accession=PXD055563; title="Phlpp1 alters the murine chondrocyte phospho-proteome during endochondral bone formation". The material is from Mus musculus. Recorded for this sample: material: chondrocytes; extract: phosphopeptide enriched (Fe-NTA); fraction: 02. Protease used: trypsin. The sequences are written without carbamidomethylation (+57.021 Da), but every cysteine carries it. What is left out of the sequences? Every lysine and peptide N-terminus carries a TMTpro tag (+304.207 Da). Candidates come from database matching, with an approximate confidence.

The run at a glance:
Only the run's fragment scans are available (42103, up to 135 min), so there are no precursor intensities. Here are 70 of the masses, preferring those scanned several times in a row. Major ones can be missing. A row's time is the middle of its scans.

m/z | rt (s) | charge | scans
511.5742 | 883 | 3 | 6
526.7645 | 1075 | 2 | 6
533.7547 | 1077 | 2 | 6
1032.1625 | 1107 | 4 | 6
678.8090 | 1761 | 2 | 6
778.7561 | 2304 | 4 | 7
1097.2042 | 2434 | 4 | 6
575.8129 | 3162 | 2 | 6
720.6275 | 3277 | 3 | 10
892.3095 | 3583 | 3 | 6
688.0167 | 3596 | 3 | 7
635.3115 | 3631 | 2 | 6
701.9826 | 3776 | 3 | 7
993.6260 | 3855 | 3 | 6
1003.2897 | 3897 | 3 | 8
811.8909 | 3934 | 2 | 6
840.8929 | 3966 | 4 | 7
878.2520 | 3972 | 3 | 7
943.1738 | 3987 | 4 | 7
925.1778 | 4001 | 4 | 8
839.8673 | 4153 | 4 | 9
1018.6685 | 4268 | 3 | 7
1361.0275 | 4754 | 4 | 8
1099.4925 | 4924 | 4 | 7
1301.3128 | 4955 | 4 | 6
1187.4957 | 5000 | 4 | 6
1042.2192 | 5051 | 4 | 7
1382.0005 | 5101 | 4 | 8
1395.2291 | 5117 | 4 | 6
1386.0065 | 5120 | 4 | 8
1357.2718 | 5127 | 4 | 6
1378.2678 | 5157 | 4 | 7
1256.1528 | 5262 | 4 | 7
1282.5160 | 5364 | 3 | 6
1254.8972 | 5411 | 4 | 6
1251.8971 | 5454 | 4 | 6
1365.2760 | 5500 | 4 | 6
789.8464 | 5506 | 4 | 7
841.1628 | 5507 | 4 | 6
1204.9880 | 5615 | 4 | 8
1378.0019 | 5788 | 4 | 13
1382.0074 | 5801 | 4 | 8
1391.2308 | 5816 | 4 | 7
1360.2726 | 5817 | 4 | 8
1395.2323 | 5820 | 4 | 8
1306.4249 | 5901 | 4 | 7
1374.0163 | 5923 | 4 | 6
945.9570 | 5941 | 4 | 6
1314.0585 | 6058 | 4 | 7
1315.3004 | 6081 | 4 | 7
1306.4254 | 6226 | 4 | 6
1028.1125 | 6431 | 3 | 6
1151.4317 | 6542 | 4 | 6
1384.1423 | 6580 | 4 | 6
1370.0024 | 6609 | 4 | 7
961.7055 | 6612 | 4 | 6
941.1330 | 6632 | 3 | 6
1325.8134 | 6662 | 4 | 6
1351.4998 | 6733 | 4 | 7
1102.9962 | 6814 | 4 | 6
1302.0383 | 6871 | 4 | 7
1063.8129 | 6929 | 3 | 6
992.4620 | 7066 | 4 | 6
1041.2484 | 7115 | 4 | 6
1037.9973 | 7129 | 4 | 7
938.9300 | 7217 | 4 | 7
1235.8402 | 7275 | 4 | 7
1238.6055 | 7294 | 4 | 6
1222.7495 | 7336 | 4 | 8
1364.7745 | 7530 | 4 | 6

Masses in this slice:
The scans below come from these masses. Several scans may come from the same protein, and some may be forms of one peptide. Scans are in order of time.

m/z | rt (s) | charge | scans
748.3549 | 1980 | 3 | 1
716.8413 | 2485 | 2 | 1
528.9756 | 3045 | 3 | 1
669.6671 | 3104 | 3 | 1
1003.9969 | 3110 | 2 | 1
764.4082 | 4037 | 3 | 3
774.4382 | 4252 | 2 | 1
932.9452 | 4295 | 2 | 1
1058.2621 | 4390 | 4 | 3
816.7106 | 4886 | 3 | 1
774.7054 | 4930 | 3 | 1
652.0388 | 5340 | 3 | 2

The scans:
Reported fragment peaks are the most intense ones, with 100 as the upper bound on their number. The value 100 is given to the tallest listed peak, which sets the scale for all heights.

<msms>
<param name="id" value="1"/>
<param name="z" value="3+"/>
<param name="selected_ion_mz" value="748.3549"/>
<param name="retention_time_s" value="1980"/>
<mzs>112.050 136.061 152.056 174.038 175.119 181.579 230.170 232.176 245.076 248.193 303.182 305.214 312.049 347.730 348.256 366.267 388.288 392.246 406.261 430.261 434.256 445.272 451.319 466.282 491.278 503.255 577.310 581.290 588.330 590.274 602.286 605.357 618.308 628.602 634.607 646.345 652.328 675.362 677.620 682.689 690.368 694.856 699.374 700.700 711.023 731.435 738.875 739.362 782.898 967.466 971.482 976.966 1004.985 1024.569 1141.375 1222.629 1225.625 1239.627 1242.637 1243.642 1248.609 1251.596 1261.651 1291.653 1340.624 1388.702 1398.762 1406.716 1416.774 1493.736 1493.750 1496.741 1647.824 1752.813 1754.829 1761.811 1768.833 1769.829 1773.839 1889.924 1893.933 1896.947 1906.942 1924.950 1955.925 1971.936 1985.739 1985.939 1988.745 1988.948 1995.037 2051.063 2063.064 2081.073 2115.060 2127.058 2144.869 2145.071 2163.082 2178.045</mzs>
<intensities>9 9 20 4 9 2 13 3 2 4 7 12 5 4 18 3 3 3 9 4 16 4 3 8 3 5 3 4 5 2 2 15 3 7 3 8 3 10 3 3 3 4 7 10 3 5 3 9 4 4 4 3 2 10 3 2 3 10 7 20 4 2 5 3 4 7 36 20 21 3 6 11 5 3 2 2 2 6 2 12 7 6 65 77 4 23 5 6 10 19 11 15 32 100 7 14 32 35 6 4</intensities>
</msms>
Best hit: EM[Oxidation]ASPSS[Phospho]ESNESKR [0.60]; else EM[Oxidation]ASPS[Phospho]SESNESKR [0.25]
Same sequence; the site is what is uncertain.
Fragments explained for the first candidate: 175.119 -> y1 | 305.214 -> tag ion | 347.730 -> y3²⁺ | 406.261 -> a1 | 434.256 -> b1 | 577.310 -> y7²⁺ | 581.290 -> b2 | 588.330 -> b3-CH4SO | 652.328 -> b3 | 675.362 -> b4-CH4SO | 739.362 -> b4 | 782.898 -> y12-H3PO4²⁺ | 1024.569 -> y6 | 1222.629 -> y8-H3PO4 | 1406.716 -> y10-H3PO4 | 1493.750 -> y11-H3PO4

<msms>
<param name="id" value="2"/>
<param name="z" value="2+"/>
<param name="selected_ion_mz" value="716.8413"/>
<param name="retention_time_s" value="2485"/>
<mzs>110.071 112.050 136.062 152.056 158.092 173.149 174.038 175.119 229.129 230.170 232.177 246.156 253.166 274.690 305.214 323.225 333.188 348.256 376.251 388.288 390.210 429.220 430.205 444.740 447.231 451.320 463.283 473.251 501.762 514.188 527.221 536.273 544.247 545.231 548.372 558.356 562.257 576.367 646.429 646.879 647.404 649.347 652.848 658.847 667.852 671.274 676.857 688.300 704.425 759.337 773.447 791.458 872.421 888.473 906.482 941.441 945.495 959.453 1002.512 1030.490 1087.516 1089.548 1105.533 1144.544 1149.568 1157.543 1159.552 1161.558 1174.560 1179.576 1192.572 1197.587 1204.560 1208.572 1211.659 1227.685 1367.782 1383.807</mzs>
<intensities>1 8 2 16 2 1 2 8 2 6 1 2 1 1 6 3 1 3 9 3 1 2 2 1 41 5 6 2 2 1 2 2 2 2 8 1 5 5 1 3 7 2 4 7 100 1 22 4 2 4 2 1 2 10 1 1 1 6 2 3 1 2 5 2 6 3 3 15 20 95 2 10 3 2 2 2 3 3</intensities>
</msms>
Best hit: ASLAGS[Phospho]DGGSAR [0.99]
Peaks accounted for: 158.092 -> y1-NH3 | 175.119 -> y1 | 229.129 -> y2-NH3 | 246.156 -> y2 | 305.214 -> tag ion | 333.188 -> y3 | 348.256 -> a1 | 376.251 -> b1 | 390.210 -> y4 | 429.220 -> y5-H2O | 430.205 -> y5-NH3 | 447.231 -> y5 | 463.283 -> b2 | 544.247 -> y6-H2O | 545.231 -> y6-NH3 | 548.372 -> a3 | 558.356 -> b3-H2O | 562.257 -> y6 | 576.367 -> b3 | 647.404 -> b4 | 667.852 -> prec-H3PO4²⁺ | 688.300 -> y8-H3PO4 | 704.425 -> b5 | 759.337 -> y9-H3PO4 | 773.447 -> b6-H3PO4 | 872.421 -> y10-H3PO4 | 888.473 -> b7-H3PO4 | 945.495 -> b8-H3PO4 | 959.453 -> y11-H3PO4 | 1002.512 -> b9-H3PO4 | 1089.548 -> b10-H3PO4

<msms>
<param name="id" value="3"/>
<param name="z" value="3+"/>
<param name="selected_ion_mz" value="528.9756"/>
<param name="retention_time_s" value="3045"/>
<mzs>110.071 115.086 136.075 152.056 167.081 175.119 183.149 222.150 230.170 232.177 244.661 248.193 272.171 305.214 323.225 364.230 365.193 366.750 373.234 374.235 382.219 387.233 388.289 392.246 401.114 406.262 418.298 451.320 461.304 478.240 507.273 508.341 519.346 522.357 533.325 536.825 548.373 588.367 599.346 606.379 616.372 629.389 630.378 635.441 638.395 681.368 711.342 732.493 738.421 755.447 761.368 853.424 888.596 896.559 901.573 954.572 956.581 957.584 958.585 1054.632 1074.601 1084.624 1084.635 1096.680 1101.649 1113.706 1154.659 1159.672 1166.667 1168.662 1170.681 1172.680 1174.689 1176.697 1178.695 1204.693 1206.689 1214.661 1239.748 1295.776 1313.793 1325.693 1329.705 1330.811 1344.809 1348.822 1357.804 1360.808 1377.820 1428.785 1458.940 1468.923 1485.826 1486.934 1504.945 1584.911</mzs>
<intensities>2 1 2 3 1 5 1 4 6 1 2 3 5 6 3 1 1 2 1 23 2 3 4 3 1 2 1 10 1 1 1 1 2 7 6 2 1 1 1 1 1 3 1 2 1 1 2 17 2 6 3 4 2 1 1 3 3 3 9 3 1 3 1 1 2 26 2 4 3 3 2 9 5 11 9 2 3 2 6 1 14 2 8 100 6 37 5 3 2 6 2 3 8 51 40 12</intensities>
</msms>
Best hit: S[Phospho]PQRPLAK [0.90]
Peaks accounted for: 305.214 -> tag ion | 366.750 -> y4²⁺ | 451.320 -> y1 | 522.357 -> y2 | 599.346 -> b3-H3PO4 | 635.441 -> y3 | 732.493 -> y4 | 755.447 -> b4-H3PO4 | 853.424 -> b4 | 888.596 -> y5 | 1096.680 -> y7-NH3 | 1113.706 -> y7 | 1584.911 -> prec

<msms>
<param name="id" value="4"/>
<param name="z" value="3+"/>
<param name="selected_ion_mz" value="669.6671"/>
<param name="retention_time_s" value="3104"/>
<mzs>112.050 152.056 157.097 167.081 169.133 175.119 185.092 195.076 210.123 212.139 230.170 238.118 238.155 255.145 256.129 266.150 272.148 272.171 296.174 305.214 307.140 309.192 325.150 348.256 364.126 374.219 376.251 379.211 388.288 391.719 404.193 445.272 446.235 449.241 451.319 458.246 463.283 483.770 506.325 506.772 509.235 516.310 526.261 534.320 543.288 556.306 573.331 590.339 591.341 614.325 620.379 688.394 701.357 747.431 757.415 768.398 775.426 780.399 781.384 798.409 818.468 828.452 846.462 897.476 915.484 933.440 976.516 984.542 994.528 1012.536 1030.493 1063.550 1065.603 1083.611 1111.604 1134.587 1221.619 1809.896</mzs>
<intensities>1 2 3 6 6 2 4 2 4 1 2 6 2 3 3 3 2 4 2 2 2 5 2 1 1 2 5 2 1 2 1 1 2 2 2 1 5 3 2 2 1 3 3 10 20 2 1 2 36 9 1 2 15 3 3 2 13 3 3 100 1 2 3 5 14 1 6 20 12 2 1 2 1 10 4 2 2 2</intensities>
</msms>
Best hit: ASAGPSAS[Phospho]PVPSAPSSPR [0.99]
Peaks accounted for: 157.097 -> int. PS-CO | 167.081 -> int. PS-H2O | 175.119 -> y1 | 185.092 -> int. PS | 238.118 -> int. PSA-H2O | 255.145 -> y2-NH3 | 256.129 -> int. PSA | 272.148 -> y5²⁺ | 272.171 -> y2 | 305.214 -> tag ion | 348.256 -> a1 | 364.126 -> int. S[Phospho]PV | 376.251 -> b1 | 445.272 -> b2-H2O | 446.235 -> y4 | 449.241 -> y9²⁺ | 463.283 -> b2 | 506.325 -> a3 | 516.310 -> b3-H2O | 526.261 -> y5-NH3 | 534.320 -> b3 | 543.288 -> y5 | 573.331 -> b4-H2O | 591.341 -> b4 | 614.325 -> y6 | 688.394 -> b5 | 701.357 -> y7 | 747.431 -> a6 | 757.415 -> b6-H2O | 775.426 -> b6 | 780.399 -> y8-H2O | 781.384 -> y8-NH3 | 798.409 -> y8 | 818.468 -> a7 | 828.452 -> b7-H2O | 846.462 -> b7 | 897.476 -> y9 | 915.484 -> b8-H3PO4 | 976.516 -> y10-H2O | 994.528 -> y10 | 1012.536 -> b9-H3PO4 | 1063.550 -> y11-H3PO4 | 1111.604 -> b10-H3PO4 | 1134.587 -> y12-H3PO4 | 1221.619 -> y13-H3PO4

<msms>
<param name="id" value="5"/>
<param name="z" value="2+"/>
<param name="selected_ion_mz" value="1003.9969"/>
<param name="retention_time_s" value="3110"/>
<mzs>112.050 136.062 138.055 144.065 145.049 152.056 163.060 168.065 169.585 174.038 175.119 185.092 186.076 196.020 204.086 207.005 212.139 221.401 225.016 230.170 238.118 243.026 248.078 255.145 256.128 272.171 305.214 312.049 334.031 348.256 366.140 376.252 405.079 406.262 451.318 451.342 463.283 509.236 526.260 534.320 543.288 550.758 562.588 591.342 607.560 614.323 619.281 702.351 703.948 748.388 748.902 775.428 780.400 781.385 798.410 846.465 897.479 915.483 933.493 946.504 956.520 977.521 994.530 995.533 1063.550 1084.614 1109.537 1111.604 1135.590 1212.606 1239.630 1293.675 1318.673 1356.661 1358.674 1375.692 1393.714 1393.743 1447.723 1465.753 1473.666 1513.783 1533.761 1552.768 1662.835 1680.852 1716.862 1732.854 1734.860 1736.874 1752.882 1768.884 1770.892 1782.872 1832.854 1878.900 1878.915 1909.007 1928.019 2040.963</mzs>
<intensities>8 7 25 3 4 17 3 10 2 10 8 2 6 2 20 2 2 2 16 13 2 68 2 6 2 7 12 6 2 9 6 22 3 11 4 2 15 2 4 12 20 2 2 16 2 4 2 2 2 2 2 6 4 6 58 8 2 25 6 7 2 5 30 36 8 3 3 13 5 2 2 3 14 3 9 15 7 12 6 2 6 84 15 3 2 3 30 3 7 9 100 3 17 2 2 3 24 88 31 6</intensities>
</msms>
The same neutral mass as scan 4, at another charge and at about the same time. Recurring here: scan 4's b7, y1, y2, y5, y6, y8, y9 and y10.
Best hit: ASAGPSAS[Phospho]PVPSAPSSPR [0.99]
Peaks accounted for: 175.119 -> y1 | 238.118 -> int. PSA-H2O | 255.145 -> y2-NH3 | 256.128 -> int. PSA | 272.171 -> y2 | 305.214 -> tag ion | 348.256 -> a1 | 376.252 -> b1 | 463.283 -> b2 | 526.260 -> y5-NH3 | 534.320 -> b3 | 543.288 -> y5 | 591.342 -> b4 | 614.323 -> y6 | 775.428 -> b6 | 780.400 -> y8-H2O | 781.385 -> y8-NH3 | 798.410 -> y8 | 846.465 -> b7 | 897.479 -> y9 | 915.483 -> b8-H3PO4 | 994.530 -> y10 | 995.533 -> y10 M+1 | 1063.550 -> y11-H3PO4 | 1111.604 -> b10-H3PO4 | 1318.673 -> y14-H3PO4 | 1375.692 -> y15-H3PO4 | 1473.666 -> y15 | 1533.761 -> y17-H3PO4

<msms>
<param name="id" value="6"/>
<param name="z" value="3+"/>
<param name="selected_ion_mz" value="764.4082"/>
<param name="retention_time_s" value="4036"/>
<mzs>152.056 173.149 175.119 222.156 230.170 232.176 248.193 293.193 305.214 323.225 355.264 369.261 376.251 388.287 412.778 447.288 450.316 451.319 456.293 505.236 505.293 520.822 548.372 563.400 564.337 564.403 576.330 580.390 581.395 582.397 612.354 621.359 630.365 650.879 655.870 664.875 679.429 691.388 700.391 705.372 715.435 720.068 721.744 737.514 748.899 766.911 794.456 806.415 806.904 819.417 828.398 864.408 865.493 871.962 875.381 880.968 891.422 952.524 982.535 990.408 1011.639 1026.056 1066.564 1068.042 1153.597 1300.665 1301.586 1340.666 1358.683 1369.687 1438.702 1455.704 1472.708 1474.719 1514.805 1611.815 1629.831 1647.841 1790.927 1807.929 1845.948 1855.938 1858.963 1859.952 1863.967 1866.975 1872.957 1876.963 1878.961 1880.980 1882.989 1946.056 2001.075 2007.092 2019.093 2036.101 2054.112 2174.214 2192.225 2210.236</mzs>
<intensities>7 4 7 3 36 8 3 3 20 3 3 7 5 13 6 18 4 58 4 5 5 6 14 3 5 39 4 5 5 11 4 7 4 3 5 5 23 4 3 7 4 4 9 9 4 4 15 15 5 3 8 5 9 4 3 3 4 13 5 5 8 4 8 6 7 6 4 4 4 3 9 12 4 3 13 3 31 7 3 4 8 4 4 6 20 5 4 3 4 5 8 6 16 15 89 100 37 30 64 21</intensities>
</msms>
Best hit: KSS[Phospho]FSNSADDIK [0.98]
Peaks accounted for: 305.214 -> tag ion | 369.261 -> b1²⁺ | 412.778 -> b2²⁺ | 447.288 -> b3-H3PO4²⁺ | 451.319 -> y1 | 520.822 -> b4-H3PO4²⁺ | 564.337 -> b5-H3PO4²⁺ | 564.403 -> y2 | 621.359 -> b6-H3PO4²⁺ | 664.875 -> b7-H3PO4²⁺ | 679.429 -> y3 | 700.391 -> b8-H3PO4²⁺ | 737.514 -> b1 | 794.456 -> y4 | 864.408 -> b10²⁺ | 865.493 -> y5 | 871.962 -> b11-H3PO4²⁺ | 952.524 -> y6 | 1066.564 -> y7 | 1153.597 -> y8 | 1300.665 -> y9 | 1369.687 -> y10-H3PO4 | 1514.805 -> b9-H3PO4 | 1629.831 -> b10-H3PO4

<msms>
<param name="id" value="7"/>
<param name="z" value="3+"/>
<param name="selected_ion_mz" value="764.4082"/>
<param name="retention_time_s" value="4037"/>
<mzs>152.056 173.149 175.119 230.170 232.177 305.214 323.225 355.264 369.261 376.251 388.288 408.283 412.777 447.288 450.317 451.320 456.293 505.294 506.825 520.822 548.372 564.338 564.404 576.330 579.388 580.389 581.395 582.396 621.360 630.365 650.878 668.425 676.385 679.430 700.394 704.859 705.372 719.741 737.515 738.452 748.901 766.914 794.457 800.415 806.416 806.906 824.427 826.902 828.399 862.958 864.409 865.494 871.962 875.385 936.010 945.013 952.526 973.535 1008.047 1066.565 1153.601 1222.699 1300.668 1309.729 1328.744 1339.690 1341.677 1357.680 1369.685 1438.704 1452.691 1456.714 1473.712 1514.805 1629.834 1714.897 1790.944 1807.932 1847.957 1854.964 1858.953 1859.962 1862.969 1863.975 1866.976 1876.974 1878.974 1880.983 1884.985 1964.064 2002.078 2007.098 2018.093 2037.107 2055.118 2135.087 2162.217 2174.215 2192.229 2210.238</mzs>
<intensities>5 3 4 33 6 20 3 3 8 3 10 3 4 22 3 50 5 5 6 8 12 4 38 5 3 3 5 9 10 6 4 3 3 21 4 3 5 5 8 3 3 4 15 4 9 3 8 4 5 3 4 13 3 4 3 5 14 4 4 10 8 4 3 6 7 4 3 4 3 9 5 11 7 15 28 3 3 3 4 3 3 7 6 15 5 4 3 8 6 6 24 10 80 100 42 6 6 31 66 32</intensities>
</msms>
Same precursor as scan 6 and at about the same time. The peaks in common include scan 6's y2, y3, y4, y5, y6, y7, y8 and y9.
Best hit: KSS[Phospho]FSNSADDIK [0.98]
Peaks accounted for: 305.214 -> tag ion | 369.261 -> b1²⁺ | 412.777 -> b2²⁺ | 447.288 -> b3-H3PO4²⁺ | 451.320 -> y1 | 520.822 -> b4-H3PO4²⁺ | 564.338 -> b5-H3PO4²⁺ | 564.404 -> y2 | 621.360 -> b6-H3PO4²⁺ | 679.430 -> y3 | 700.394 -> b8-H3PO4²⁺ | 704.859 -> b7-H2O²⁺ | 737.515 -> b1 | 794.457 -> y4 | 864.409 -> b10²⁺ | 865.494 -> y5 | 871.962 -> b11-H3PO4²⁺ | 952.526 -> y6 | 973.535 -> b3-H2O | 1066.565 -> y7 | 1153.601 -> y8 | 1300.668 -> y9 | 1328.744 -> b7-H3PO4 | 1339.690 -> b6 | 1369.685 -> y10-H3PO4 | 1456.714 -> y11-H3PO4 | 1514.805 -> b9-H3PO4 | 1629.834 -> b10-H3PO4

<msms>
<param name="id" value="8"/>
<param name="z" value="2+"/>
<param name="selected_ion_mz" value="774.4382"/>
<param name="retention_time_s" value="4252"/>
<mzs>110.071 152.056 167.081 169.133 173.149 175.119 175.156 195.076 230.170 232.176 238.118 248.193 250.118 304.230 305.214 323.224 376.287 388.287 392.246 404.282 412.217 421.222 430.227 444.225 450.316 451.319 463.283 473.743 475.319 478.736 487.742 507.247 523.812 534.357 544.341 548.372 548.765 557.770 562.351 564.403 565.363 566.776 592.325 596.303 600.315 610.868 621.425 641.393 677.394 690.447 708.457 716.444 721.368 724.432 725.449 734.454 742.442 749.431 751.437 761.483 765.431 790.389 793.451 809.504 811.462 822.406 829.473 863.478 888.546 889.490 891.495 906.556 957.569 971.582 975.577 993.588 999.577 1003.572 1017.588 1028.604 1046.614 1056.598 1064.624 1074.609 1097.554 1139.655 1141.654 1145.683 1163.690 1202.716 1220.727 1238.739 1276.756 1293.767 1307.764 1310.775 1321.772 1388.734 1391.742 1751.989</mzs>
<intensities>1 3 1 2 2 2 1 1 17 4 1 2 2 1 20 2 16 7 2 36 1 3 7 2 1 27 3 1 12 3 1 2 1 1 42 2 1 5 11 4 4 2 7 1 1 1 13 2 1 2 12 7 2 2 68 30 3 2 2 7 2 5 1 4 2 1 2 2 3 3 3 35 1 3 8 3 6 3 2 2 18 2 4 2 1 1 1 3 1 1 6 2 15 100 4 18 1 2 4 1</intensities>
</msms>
Best hit: VAS[Phospho]PTSGLK [0.99]
Peaks accounted for: 305.214 -> tag ion | 376.287 -> a1 | 404.282 -> b1 | 451.319 -> y1 | 475.319 -> b2 | 523.812 -> y8-H3PO4²⁺ | 544.341 -> b3-H3PO4 | 564.403 -> y2 | 621.425 -> y3 | 641.393 -> b4-H3PO4 | 690.447 -> y4-H2O | 708.457 -> y4 | 725.449 -> prec-H3PO4²⁺ | 742.442 -> b5-H3PO4 | 765.431 -> prec-H2O²⁺ | 809.504 -> y5 | 822.406 -> b5-H2O | 829.473 -> b6-H3PO4 | 888.546 -> y6-H2O | 906.556 -> y6 | 975.577 -> y7-H3PO4 | 999.577 -> b8-H3PO4 | 1046.614 -> y8-H3PO4 | 1097.554 -> b8

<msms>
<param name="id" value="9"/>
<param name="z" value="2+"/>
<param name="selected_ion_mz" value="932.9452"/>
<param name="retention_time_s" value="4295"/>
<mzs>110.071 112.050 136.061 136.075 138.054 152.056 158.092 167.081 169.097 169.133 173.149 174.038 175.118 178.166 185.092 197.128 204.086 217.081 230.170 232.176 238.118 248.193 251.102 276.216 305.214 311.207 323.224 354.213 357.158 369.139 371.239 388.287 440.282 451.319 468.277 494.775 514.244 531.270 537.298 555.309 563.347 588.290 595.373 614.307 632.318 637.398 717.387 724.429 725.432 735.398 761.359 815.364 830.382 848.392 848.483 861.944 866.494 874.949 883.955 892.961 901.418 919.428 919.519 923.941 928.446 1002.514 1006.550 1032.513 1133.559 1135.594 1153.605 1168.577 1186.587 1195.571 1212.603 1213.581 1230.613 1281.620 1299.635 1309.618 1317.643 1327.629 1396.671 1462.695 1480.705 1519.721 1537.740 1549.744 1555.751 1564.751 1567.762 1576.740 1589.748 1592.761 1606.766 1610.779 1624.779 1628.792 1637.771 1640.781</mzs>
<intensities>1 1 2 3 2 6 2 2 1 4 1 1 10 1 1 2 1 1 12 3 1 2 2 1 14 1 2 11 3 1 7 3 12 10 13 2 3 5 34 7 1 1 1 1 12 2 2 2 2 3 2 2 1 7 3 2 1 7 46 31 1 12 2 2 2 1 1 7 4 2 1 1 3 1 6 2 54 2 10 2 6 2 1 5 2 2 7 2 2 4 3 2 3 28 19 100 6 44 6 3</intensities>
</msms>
Best hit: YS[Phospho]PTLASETCPVR [0.99]
Peaks accounted for: 136.075 -> Imm-Y | 158.092 -> y1-NH3 | 169.133 -> int. PV-CO | 175.118 -> y1 | 197.128 -> int. PV | 217.081 -> int. SE | 305.214 -> tag ion | 354.213 -> y3-NH3 | 357.158 -> int. CPV | 371.239 -> y3 | 440.282 -> a1 | 468.277 -> b1 | 514.244 -> y4-NH3 | 531.270 -> y4 | 537.298 -> b2-H3PO4 | 614.307 -> y5-H2O | 632.318 -> y5 | 735.398 -> b4-H3PO4 | 761.359 -> y6 | 815.364 -> b4-H2O | 830.382 -> y7-H2O | 848.392 -> y7 | 848.483 -> b5-H3PO4 | 883.955 -> prec-H3PO4²⁺ | 901.418 -> y8-H2O | 919.428 -> y8 | 919.519 -> b6-H3PO4 | 923.941 -> prec-H2O²⁺ | 928.446 -> b5-H2O | 1006.550 -> b7-H3PO4 | 1032.513 -> y9 | 1133.559 -> y10 | 1135.594 -> b8-H3PO4 | 1212.603 -> y11-H2O | 1213.581 -> y11-NH3 | 1230.613 -> y11 | 1299.635 -> y12-H3PO4 | 1396.671 -> b10-H3PO4

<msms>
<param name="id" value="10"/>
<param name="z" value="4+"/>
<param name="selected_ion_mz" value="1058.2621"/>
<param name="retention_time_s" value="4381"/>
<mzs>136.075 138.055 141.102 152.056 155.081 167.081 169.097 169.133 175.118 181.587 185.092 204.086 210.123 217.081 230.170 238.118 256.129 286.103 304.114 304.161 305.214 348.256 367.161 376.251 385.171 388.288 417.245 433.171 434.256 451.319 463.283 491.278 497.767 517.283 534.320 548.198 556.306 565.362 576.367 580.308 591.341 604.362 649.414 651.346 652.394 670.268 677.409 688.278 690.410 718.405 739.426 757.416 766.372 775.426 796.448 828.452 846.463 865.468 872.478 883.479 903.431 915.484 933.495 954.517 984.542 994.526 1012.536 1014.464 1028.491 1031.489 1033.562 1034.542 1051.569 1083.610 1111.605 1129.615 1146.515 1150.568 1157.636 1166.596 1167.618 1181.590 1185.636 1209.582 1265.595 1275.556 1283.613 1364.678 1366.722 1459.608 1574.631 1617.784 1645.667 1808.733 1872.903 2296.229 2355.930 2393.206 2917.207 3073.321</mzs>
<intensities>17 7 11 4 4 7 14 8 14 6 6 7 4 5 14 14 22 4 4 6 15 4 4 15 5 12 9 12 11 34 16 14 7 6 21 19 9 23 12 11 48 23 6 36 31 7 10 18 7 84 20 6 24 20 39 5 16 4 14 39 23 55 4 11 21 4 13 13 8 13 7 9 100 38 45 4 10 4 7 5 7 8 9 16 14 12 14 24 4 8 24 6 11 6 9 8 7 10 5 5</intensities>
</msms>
Best hit: ASAGPSAS[Phospho]PVPSAPSSPRPAAALPAS[Phospho]ESTDPASGSSNK [0.40]; else ASAGPSAS[Phospho]PVPSAPSSPRPAAALPASES[Phospho]TDPASGSSNK [0.30]; else ASAGPSAS[Phospho]PVPSAPSSPRPAAALPASEST[Phospho]DPASGSSNK [0.15]; else ASAGPSAS[Phospho]PVPSAPSS[Phospho]PRPAAALPASESTDPASGSSNK [0.10]
Same sequence; the site is what is uncertain.
Fragments explained for the first candidate: 141.102 -> int. AP-CO | 155.081 -> int. GP | 167.081 -> int. PS-H2O | 169.097 -> int. AP | 185.092 -> int. PS | 217.081 -> int. ES | 238.118 -> int. PSA-H2O | 256.129 -> int. PSA | 286.103 -> int. STD-H2O | 304.114 -> int. STD | 305.214 -> tag ion | 348.256 -> a1 | 376.251 -> b1 | 385.171 -> int. TDPA | 451.319 -> y1 | 463.283 -> b2 | 517.283 -> y8-H2O²⁺ | 534.320 -> b3 | 565.362 -> y2 | 591.341 -> b4 | 652.394 -> y3 | 739.426 -> y4 | 757.416 -> b6-H2O | 775.426 -> b6 | 796.448 -> y5 | 828.452 -> b7-H2O | 846.463 -> b7 | 865.468 -> y6-H2O | 883.479 -> y6 | 915.484 -> b8-H3PO4 | 954.517 -> y7 | 994.526 -> b19-H3PO4²⁺ | 1012.536 -> b9-H3PO4 | 1033.562 -> y8-H2O | 1034.542 -> y8-NH3 | 1051.569 -> y8 | 1111.605 -> b10-H3PO4 | 1157.636 -> b23-H3PO4²⁺ | 1166.596 -> y9 | 1181.590 -> a10 | 1209.582 -> b10 | 1366.722 -> b13-H3PO4

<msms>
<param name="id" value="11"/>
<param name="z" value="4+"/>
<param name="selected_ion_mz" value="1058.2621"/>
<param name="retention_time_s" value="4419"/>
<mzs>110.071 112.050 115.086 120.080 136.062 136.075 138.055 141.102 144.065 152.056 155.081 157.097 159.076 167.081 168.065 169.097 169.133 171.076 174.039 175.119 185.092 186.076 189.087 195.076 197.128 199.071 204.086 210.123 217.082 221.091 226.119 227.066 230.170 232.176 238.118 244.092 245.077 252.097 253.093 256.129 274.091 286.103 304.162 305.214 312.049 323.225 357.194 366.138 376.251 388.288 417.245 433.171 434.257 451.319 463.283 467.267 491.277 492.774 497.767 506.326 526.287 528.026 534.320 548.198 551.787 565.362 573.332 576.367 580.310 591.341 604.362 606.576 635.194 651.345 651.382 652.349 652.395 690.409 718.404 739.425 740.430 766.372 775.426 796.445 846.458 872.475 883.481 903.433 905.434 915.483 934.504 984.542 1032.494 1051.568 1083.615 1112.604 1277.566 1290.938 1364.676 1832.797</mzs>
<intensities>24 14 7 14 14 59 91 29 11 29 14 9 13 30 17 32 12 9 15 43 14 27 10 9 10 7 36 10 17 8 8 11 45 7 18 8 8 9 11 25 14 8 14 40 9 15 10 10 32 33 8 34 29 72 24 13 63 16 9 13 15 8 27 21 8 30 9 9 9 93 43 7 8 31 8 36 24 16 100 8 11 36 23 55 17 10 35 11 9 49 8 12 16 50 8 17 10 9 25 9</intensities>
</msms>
Best hit: ASAGPSAS[Phospho]PVPSAPSS[Phospho]PRPAAALPASESTDPASGSSNK [0.35]; else ASAGPSAS[Phospho]PVPS[Phospho]APSSPRPAAALPASESTDPASGSSNK [0.15]; else ASAGPSAS[Phospho]PVPSAPSSPRPAAALPASES[Phospho]TDPASGSSNK [0.15]; else ASAGPSAS[Phospho]PVPSAPSSPRPAAALPAS[Phospho]ESTDPASGSSNK [0.10]; else another sequence or form [0.25]
Same sequence; the site is what is uncertain.
Fragments explained for the first candidate: 226.119 -> int. AGP | 238.118 -> int. PSA-H2O | 256.129 -> int. PSA | 305.214 -> tag ion | 376.251 -> b1 | 451.319 -> y1 | 463.283 -> b2 | 506.326 -> a3 | 526.287 -> y8²⁺ | 534.320 -> b3 | 565.362 -> y2 | 573.332 -> b4-H2O | 591.341 -> b4 | 652.395 -> y3 | 739.425 -> y4 | 775.426 -> b6 | 796.445 -> y5 | 846.458 -> b7 | 883.481 -> y6 | 915.483 -> b8-H3PO4 | 1051.568 -> y8

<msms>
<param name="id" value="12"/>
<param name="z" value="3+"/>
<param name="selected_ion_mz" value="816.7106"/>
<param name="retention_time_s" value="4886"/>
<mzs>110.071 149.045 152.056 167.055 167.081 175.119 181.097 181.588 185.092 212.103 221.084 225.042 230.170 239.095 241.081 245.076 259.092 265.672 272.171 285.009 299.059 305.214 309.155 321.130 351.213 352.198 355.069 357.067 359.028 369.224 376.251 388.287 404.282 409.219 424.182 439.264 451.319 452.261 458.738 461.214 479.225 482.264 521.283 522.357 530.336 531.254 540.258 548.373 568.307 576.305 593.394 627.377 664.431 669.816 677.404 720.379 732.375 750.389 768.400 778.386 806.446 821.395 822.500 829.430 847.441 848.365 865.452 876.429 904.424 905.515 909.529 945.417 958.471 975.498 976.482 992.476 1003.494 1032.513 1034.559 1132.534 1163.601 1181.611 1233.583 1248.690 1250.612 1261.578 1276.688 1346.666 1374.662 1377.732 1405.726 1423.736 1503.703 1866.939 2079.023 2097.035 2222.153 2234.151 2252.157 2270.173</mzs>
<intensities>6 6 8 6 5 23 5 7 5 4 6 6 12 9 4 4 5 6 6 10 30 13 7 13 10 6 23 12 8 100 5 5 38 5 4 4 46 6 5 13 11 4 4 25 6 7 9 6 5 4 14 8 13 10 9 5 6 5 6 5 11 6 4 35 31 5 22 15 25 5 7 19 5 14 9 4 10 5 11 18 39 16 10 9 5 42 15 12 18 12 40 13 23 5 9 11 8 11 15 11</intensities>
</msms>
Best hit: RS[Phospho]FEVEEIEPPNST[Phospho]PPR [0.95]
Peaks accounted for: 175.119 -> y1 | 265.672 -> b2-H3PO4²⁺ | 272.171 -> y2 | 305.214 -> tag ion | 309.155 -> int. PPN | 351.213 -> y3-H2O | 352.198 -> y3-NH3 | 369.224 -> y3 | 452.261 -> y4-H3PO4 | 530.336 -> b2-H3PO4 | 677.404 -> b3-H3PO4 | 750.389 -> y7-H3PO4 | 806.446 -> b4-H3PO4 | 847.441 -> y8-H3PO4 | 848.365 -> y7 | 876.429 -> a4 | 904.424 -> b4 | 905.515 -> b5-H3PO4 | 945.417 -> y8 | 975.498 -> a5 | 976.482 -> y9-H3PO4 | 1003.494 -> b5 | 1034.559 -> b6-H3PO4 | 1132.534 -> b6 | 1163.601 -> b7-H3PO4 | 1233.583 -> a7 | 1261.578 -> b7 | 1276.688 -> b8-H3PO4 | 1346.666 -> a8 | 1374.662 -> b8 | 1405.726 -> b9-H3PO4 | 1503.703 -> b9

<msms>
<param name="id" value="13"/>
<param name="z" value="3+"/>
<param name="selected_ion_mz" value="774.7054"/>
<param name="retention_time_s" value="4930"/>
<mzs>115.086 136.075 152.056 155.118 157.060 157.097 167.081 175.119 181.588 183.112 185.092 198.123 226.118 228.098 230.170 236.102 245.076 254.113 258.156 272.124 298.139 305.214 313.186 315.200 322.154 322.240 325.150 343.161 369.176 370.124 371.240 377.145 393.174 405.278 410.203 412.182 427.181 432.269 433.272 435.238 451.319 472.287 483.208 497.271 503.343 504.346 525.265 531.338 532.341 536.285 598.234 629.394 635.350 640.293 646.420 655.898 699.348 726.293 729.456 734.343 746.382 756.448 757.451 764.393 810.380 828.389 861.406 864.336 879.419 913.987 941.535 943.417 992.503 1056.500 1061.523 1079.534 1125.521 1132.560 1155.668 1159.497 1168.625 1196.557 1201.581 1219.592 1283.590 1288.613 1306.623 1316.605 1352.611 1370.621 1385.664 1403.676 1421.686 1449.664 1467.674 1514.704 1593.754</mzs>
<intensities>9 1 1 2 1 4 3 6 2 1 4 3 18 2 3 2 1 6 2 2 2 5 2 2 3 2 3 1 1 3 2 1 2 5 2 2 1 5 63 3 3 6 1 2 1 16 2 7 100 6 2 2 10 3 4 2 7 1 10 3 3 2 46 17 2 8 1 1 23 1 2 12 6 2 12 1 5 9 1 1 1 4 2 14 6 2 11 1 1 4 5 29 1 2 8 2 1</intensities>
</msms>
Best hit: QVPQPSSAS[Phospho]LDEYTLM[Oxidation]R [0.90]; else QVPQPSS[Phospho]ASLDEYTLM[Oxidation]R [0.10]
Same sequence; the site is what is uncertain.
Fragments explained for the first candidate: 136.075 -> Imm-Y | 157.097 -> int. PS-CO | 167.081 -> int. PS-H2O | 175.119 -> y1 | 185.092 -> int. PS | 198.123 -> int. PQ-CO | 226.118 -> int. PQ | 245.076 -> int. DE | 254.113 -> int. PSS-H2O | 258.156 -> y2-CH4SO | 272.124 -> int. PSS | 305.214 -> tag ion | 322.154 -> y2 | 343.161 -> int. PSSA | 371.240 -> y3-CH4SO | 405.278 -> a1 | 410.203 -> int. PQPS | 433.272 -> b1 | 435.238 -> y3 | 472.287 -> y4-CH4SO | 504.346 -> a2 | 532.341 -> b2 | 536.285 -> y4 | 629.394 -> b3 | 635.350 -> y5-CH4SO | 699.348 -> y5 | 726.293 -> y12-NH3²⁺ | 729.456 -> a4 | 734.343 -> y13-H3PO4²⁺ | 757.451 -> b4 | 764.393 -> y6-CH4SO | 810.380 -> y6-H2O | 828.389 -> y6 | 879.419 -> y7-CH4SO | 941.535 -> b6 | 943.417 -> y7 | 992.503 -> y8-CH4SO | 1056.500 -> y8 | 1125.521 -> y9-H3PO4 | 1159.497 -> y9-CH4SO | 1168.625 -> b9-H3PO4 | 1196.557 -> y10-H3PO4 | 1283.590 -> y11-H3PO4 | 1370.621 -> y12-H3PO4 | 1467.674 -> y13-H3PO4

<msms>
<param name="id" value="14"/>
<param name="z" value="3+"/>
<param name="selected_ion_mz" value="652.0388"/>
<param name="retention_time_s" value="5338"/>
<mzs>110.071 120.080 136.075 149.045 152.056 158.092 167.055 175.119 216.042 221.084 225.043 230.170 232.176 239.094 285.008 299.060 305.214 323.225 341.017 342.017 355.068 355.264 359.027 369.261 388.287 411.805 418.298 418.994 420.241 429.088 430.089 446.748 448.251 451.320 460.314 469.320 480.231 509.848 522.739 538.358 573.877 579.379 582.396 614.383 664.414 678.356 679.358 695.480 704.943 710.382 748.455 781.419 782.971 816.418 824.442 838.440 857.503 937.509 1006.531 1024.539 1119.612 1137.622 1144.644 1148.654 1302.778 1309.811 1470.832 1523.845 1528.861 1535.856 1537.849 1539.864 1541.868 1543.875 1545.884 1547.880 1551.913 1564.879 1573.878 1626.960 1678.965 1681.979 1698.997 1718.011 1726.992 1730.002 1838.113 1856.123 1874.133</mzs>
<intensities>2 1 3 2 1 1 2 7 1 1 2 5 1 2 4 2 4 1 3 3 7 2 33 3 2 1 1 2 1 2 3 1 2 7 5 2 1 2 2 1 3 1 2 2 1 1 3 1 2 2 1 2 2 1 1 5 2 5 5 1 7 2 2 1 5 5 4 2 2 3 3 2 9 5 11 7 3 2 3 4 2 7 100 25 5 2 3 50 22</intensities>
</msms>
Best hit: KLS[Phospho]VGAYVSSVR [0.90]
Peaks accounted for: 136.075 -> Imm-Y | 158.092 -> y1-NH3 | 175.119 -> y1 | 305.214 -> tag ion | 369.261 -> b1²⁺ | 448.251 -> y4 | 460.314 -> b3-H3PO4²⁺ | 509.848 -> b4-H3PO4²⁺ | 538.358 -> b5-H3PO4²⁺ | 573.877 -> b6-H3PO4²⁺ | 704.943 -> b8-H3PO4²⁺ | 710.382 -> y6 | 748.455 -> b9-H3PO4²⁺ | 781.419 -> y7 | 838.440 -> y8 | 937.509 -> y9 | 1006.531 -> y10-H3PO4 | 1119.612 -> y11-H3PO4 | 1309.811 -> b7-H3PO4

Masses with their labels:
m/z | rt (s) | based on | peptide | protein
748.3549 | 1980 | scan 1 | EM[Oxidation]ASPSS[Phospho]ESNESKR (site uncertain) | Sec23ip
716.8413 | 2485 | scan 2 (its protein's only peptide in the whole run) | ASLAGS[Phospho]DGGSAR | Wtip (rests on one peptide)
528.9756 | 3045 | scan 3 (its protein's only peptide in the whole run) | S[Phospho]PQRPLAK | Zbtb8a (rests on one peptide)
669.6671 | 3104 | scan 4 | ASAGPSAS[Phospho]PVPSAPSSPR | Tent4b
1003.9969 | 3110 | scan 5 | ASAGPSAS[Phospho]PVPSAPSSPR | Tent4b
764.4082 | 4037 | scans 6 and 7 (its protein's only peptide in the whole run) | KSS[Phospho]FSNSADDIK | Cbx5 (rests on one peptide)
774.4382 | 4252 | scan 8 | VAS[Phospho]PTSGLK | Irs2
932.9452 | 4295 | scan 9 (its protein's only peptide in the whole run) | YS[Phospho]PTLASETCPVR | Tiam2 (rests on one peptide)
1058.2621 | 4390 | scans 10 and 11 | ASAGPSAS[Phospho]PVPSAPSSPRPAAALPAS[Phospho]ESTDPASGSSNK (site uncertain) | Tent4b
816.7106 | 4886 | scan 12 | RS[Phospho]FEVEEIEPPNST[Phospho]PPR | Septin9
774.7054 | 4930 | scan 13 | QVPQPSSAS[Phospho]LDEYTLM[Oxidation]R (site uncertain) | Irs2
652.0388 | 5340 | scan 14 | KLS[Phospho]VGAYVSSVR | Sec23ip

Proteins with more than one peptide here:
- Scans 1 and 14: 2 peptides of SEC23-interacting protein (Sec23ip, Q6NZC7). These scans cover residues 732-757 of its 998 residues.
- Scans 4, 5 and 10: 2 peptides of Terminal nucleotidyltransferase 4B (Tent4b, Q68ED3). These scans cover residues 43-80 of its 633 residues. Scan 11 may belong here too.
- Scans 8 and 13: 2 peptides of Insulin receptor substrate 2 (Irs2, P81122). These scans cover residues 582-598 and 1087-1095 of its 1321 residues.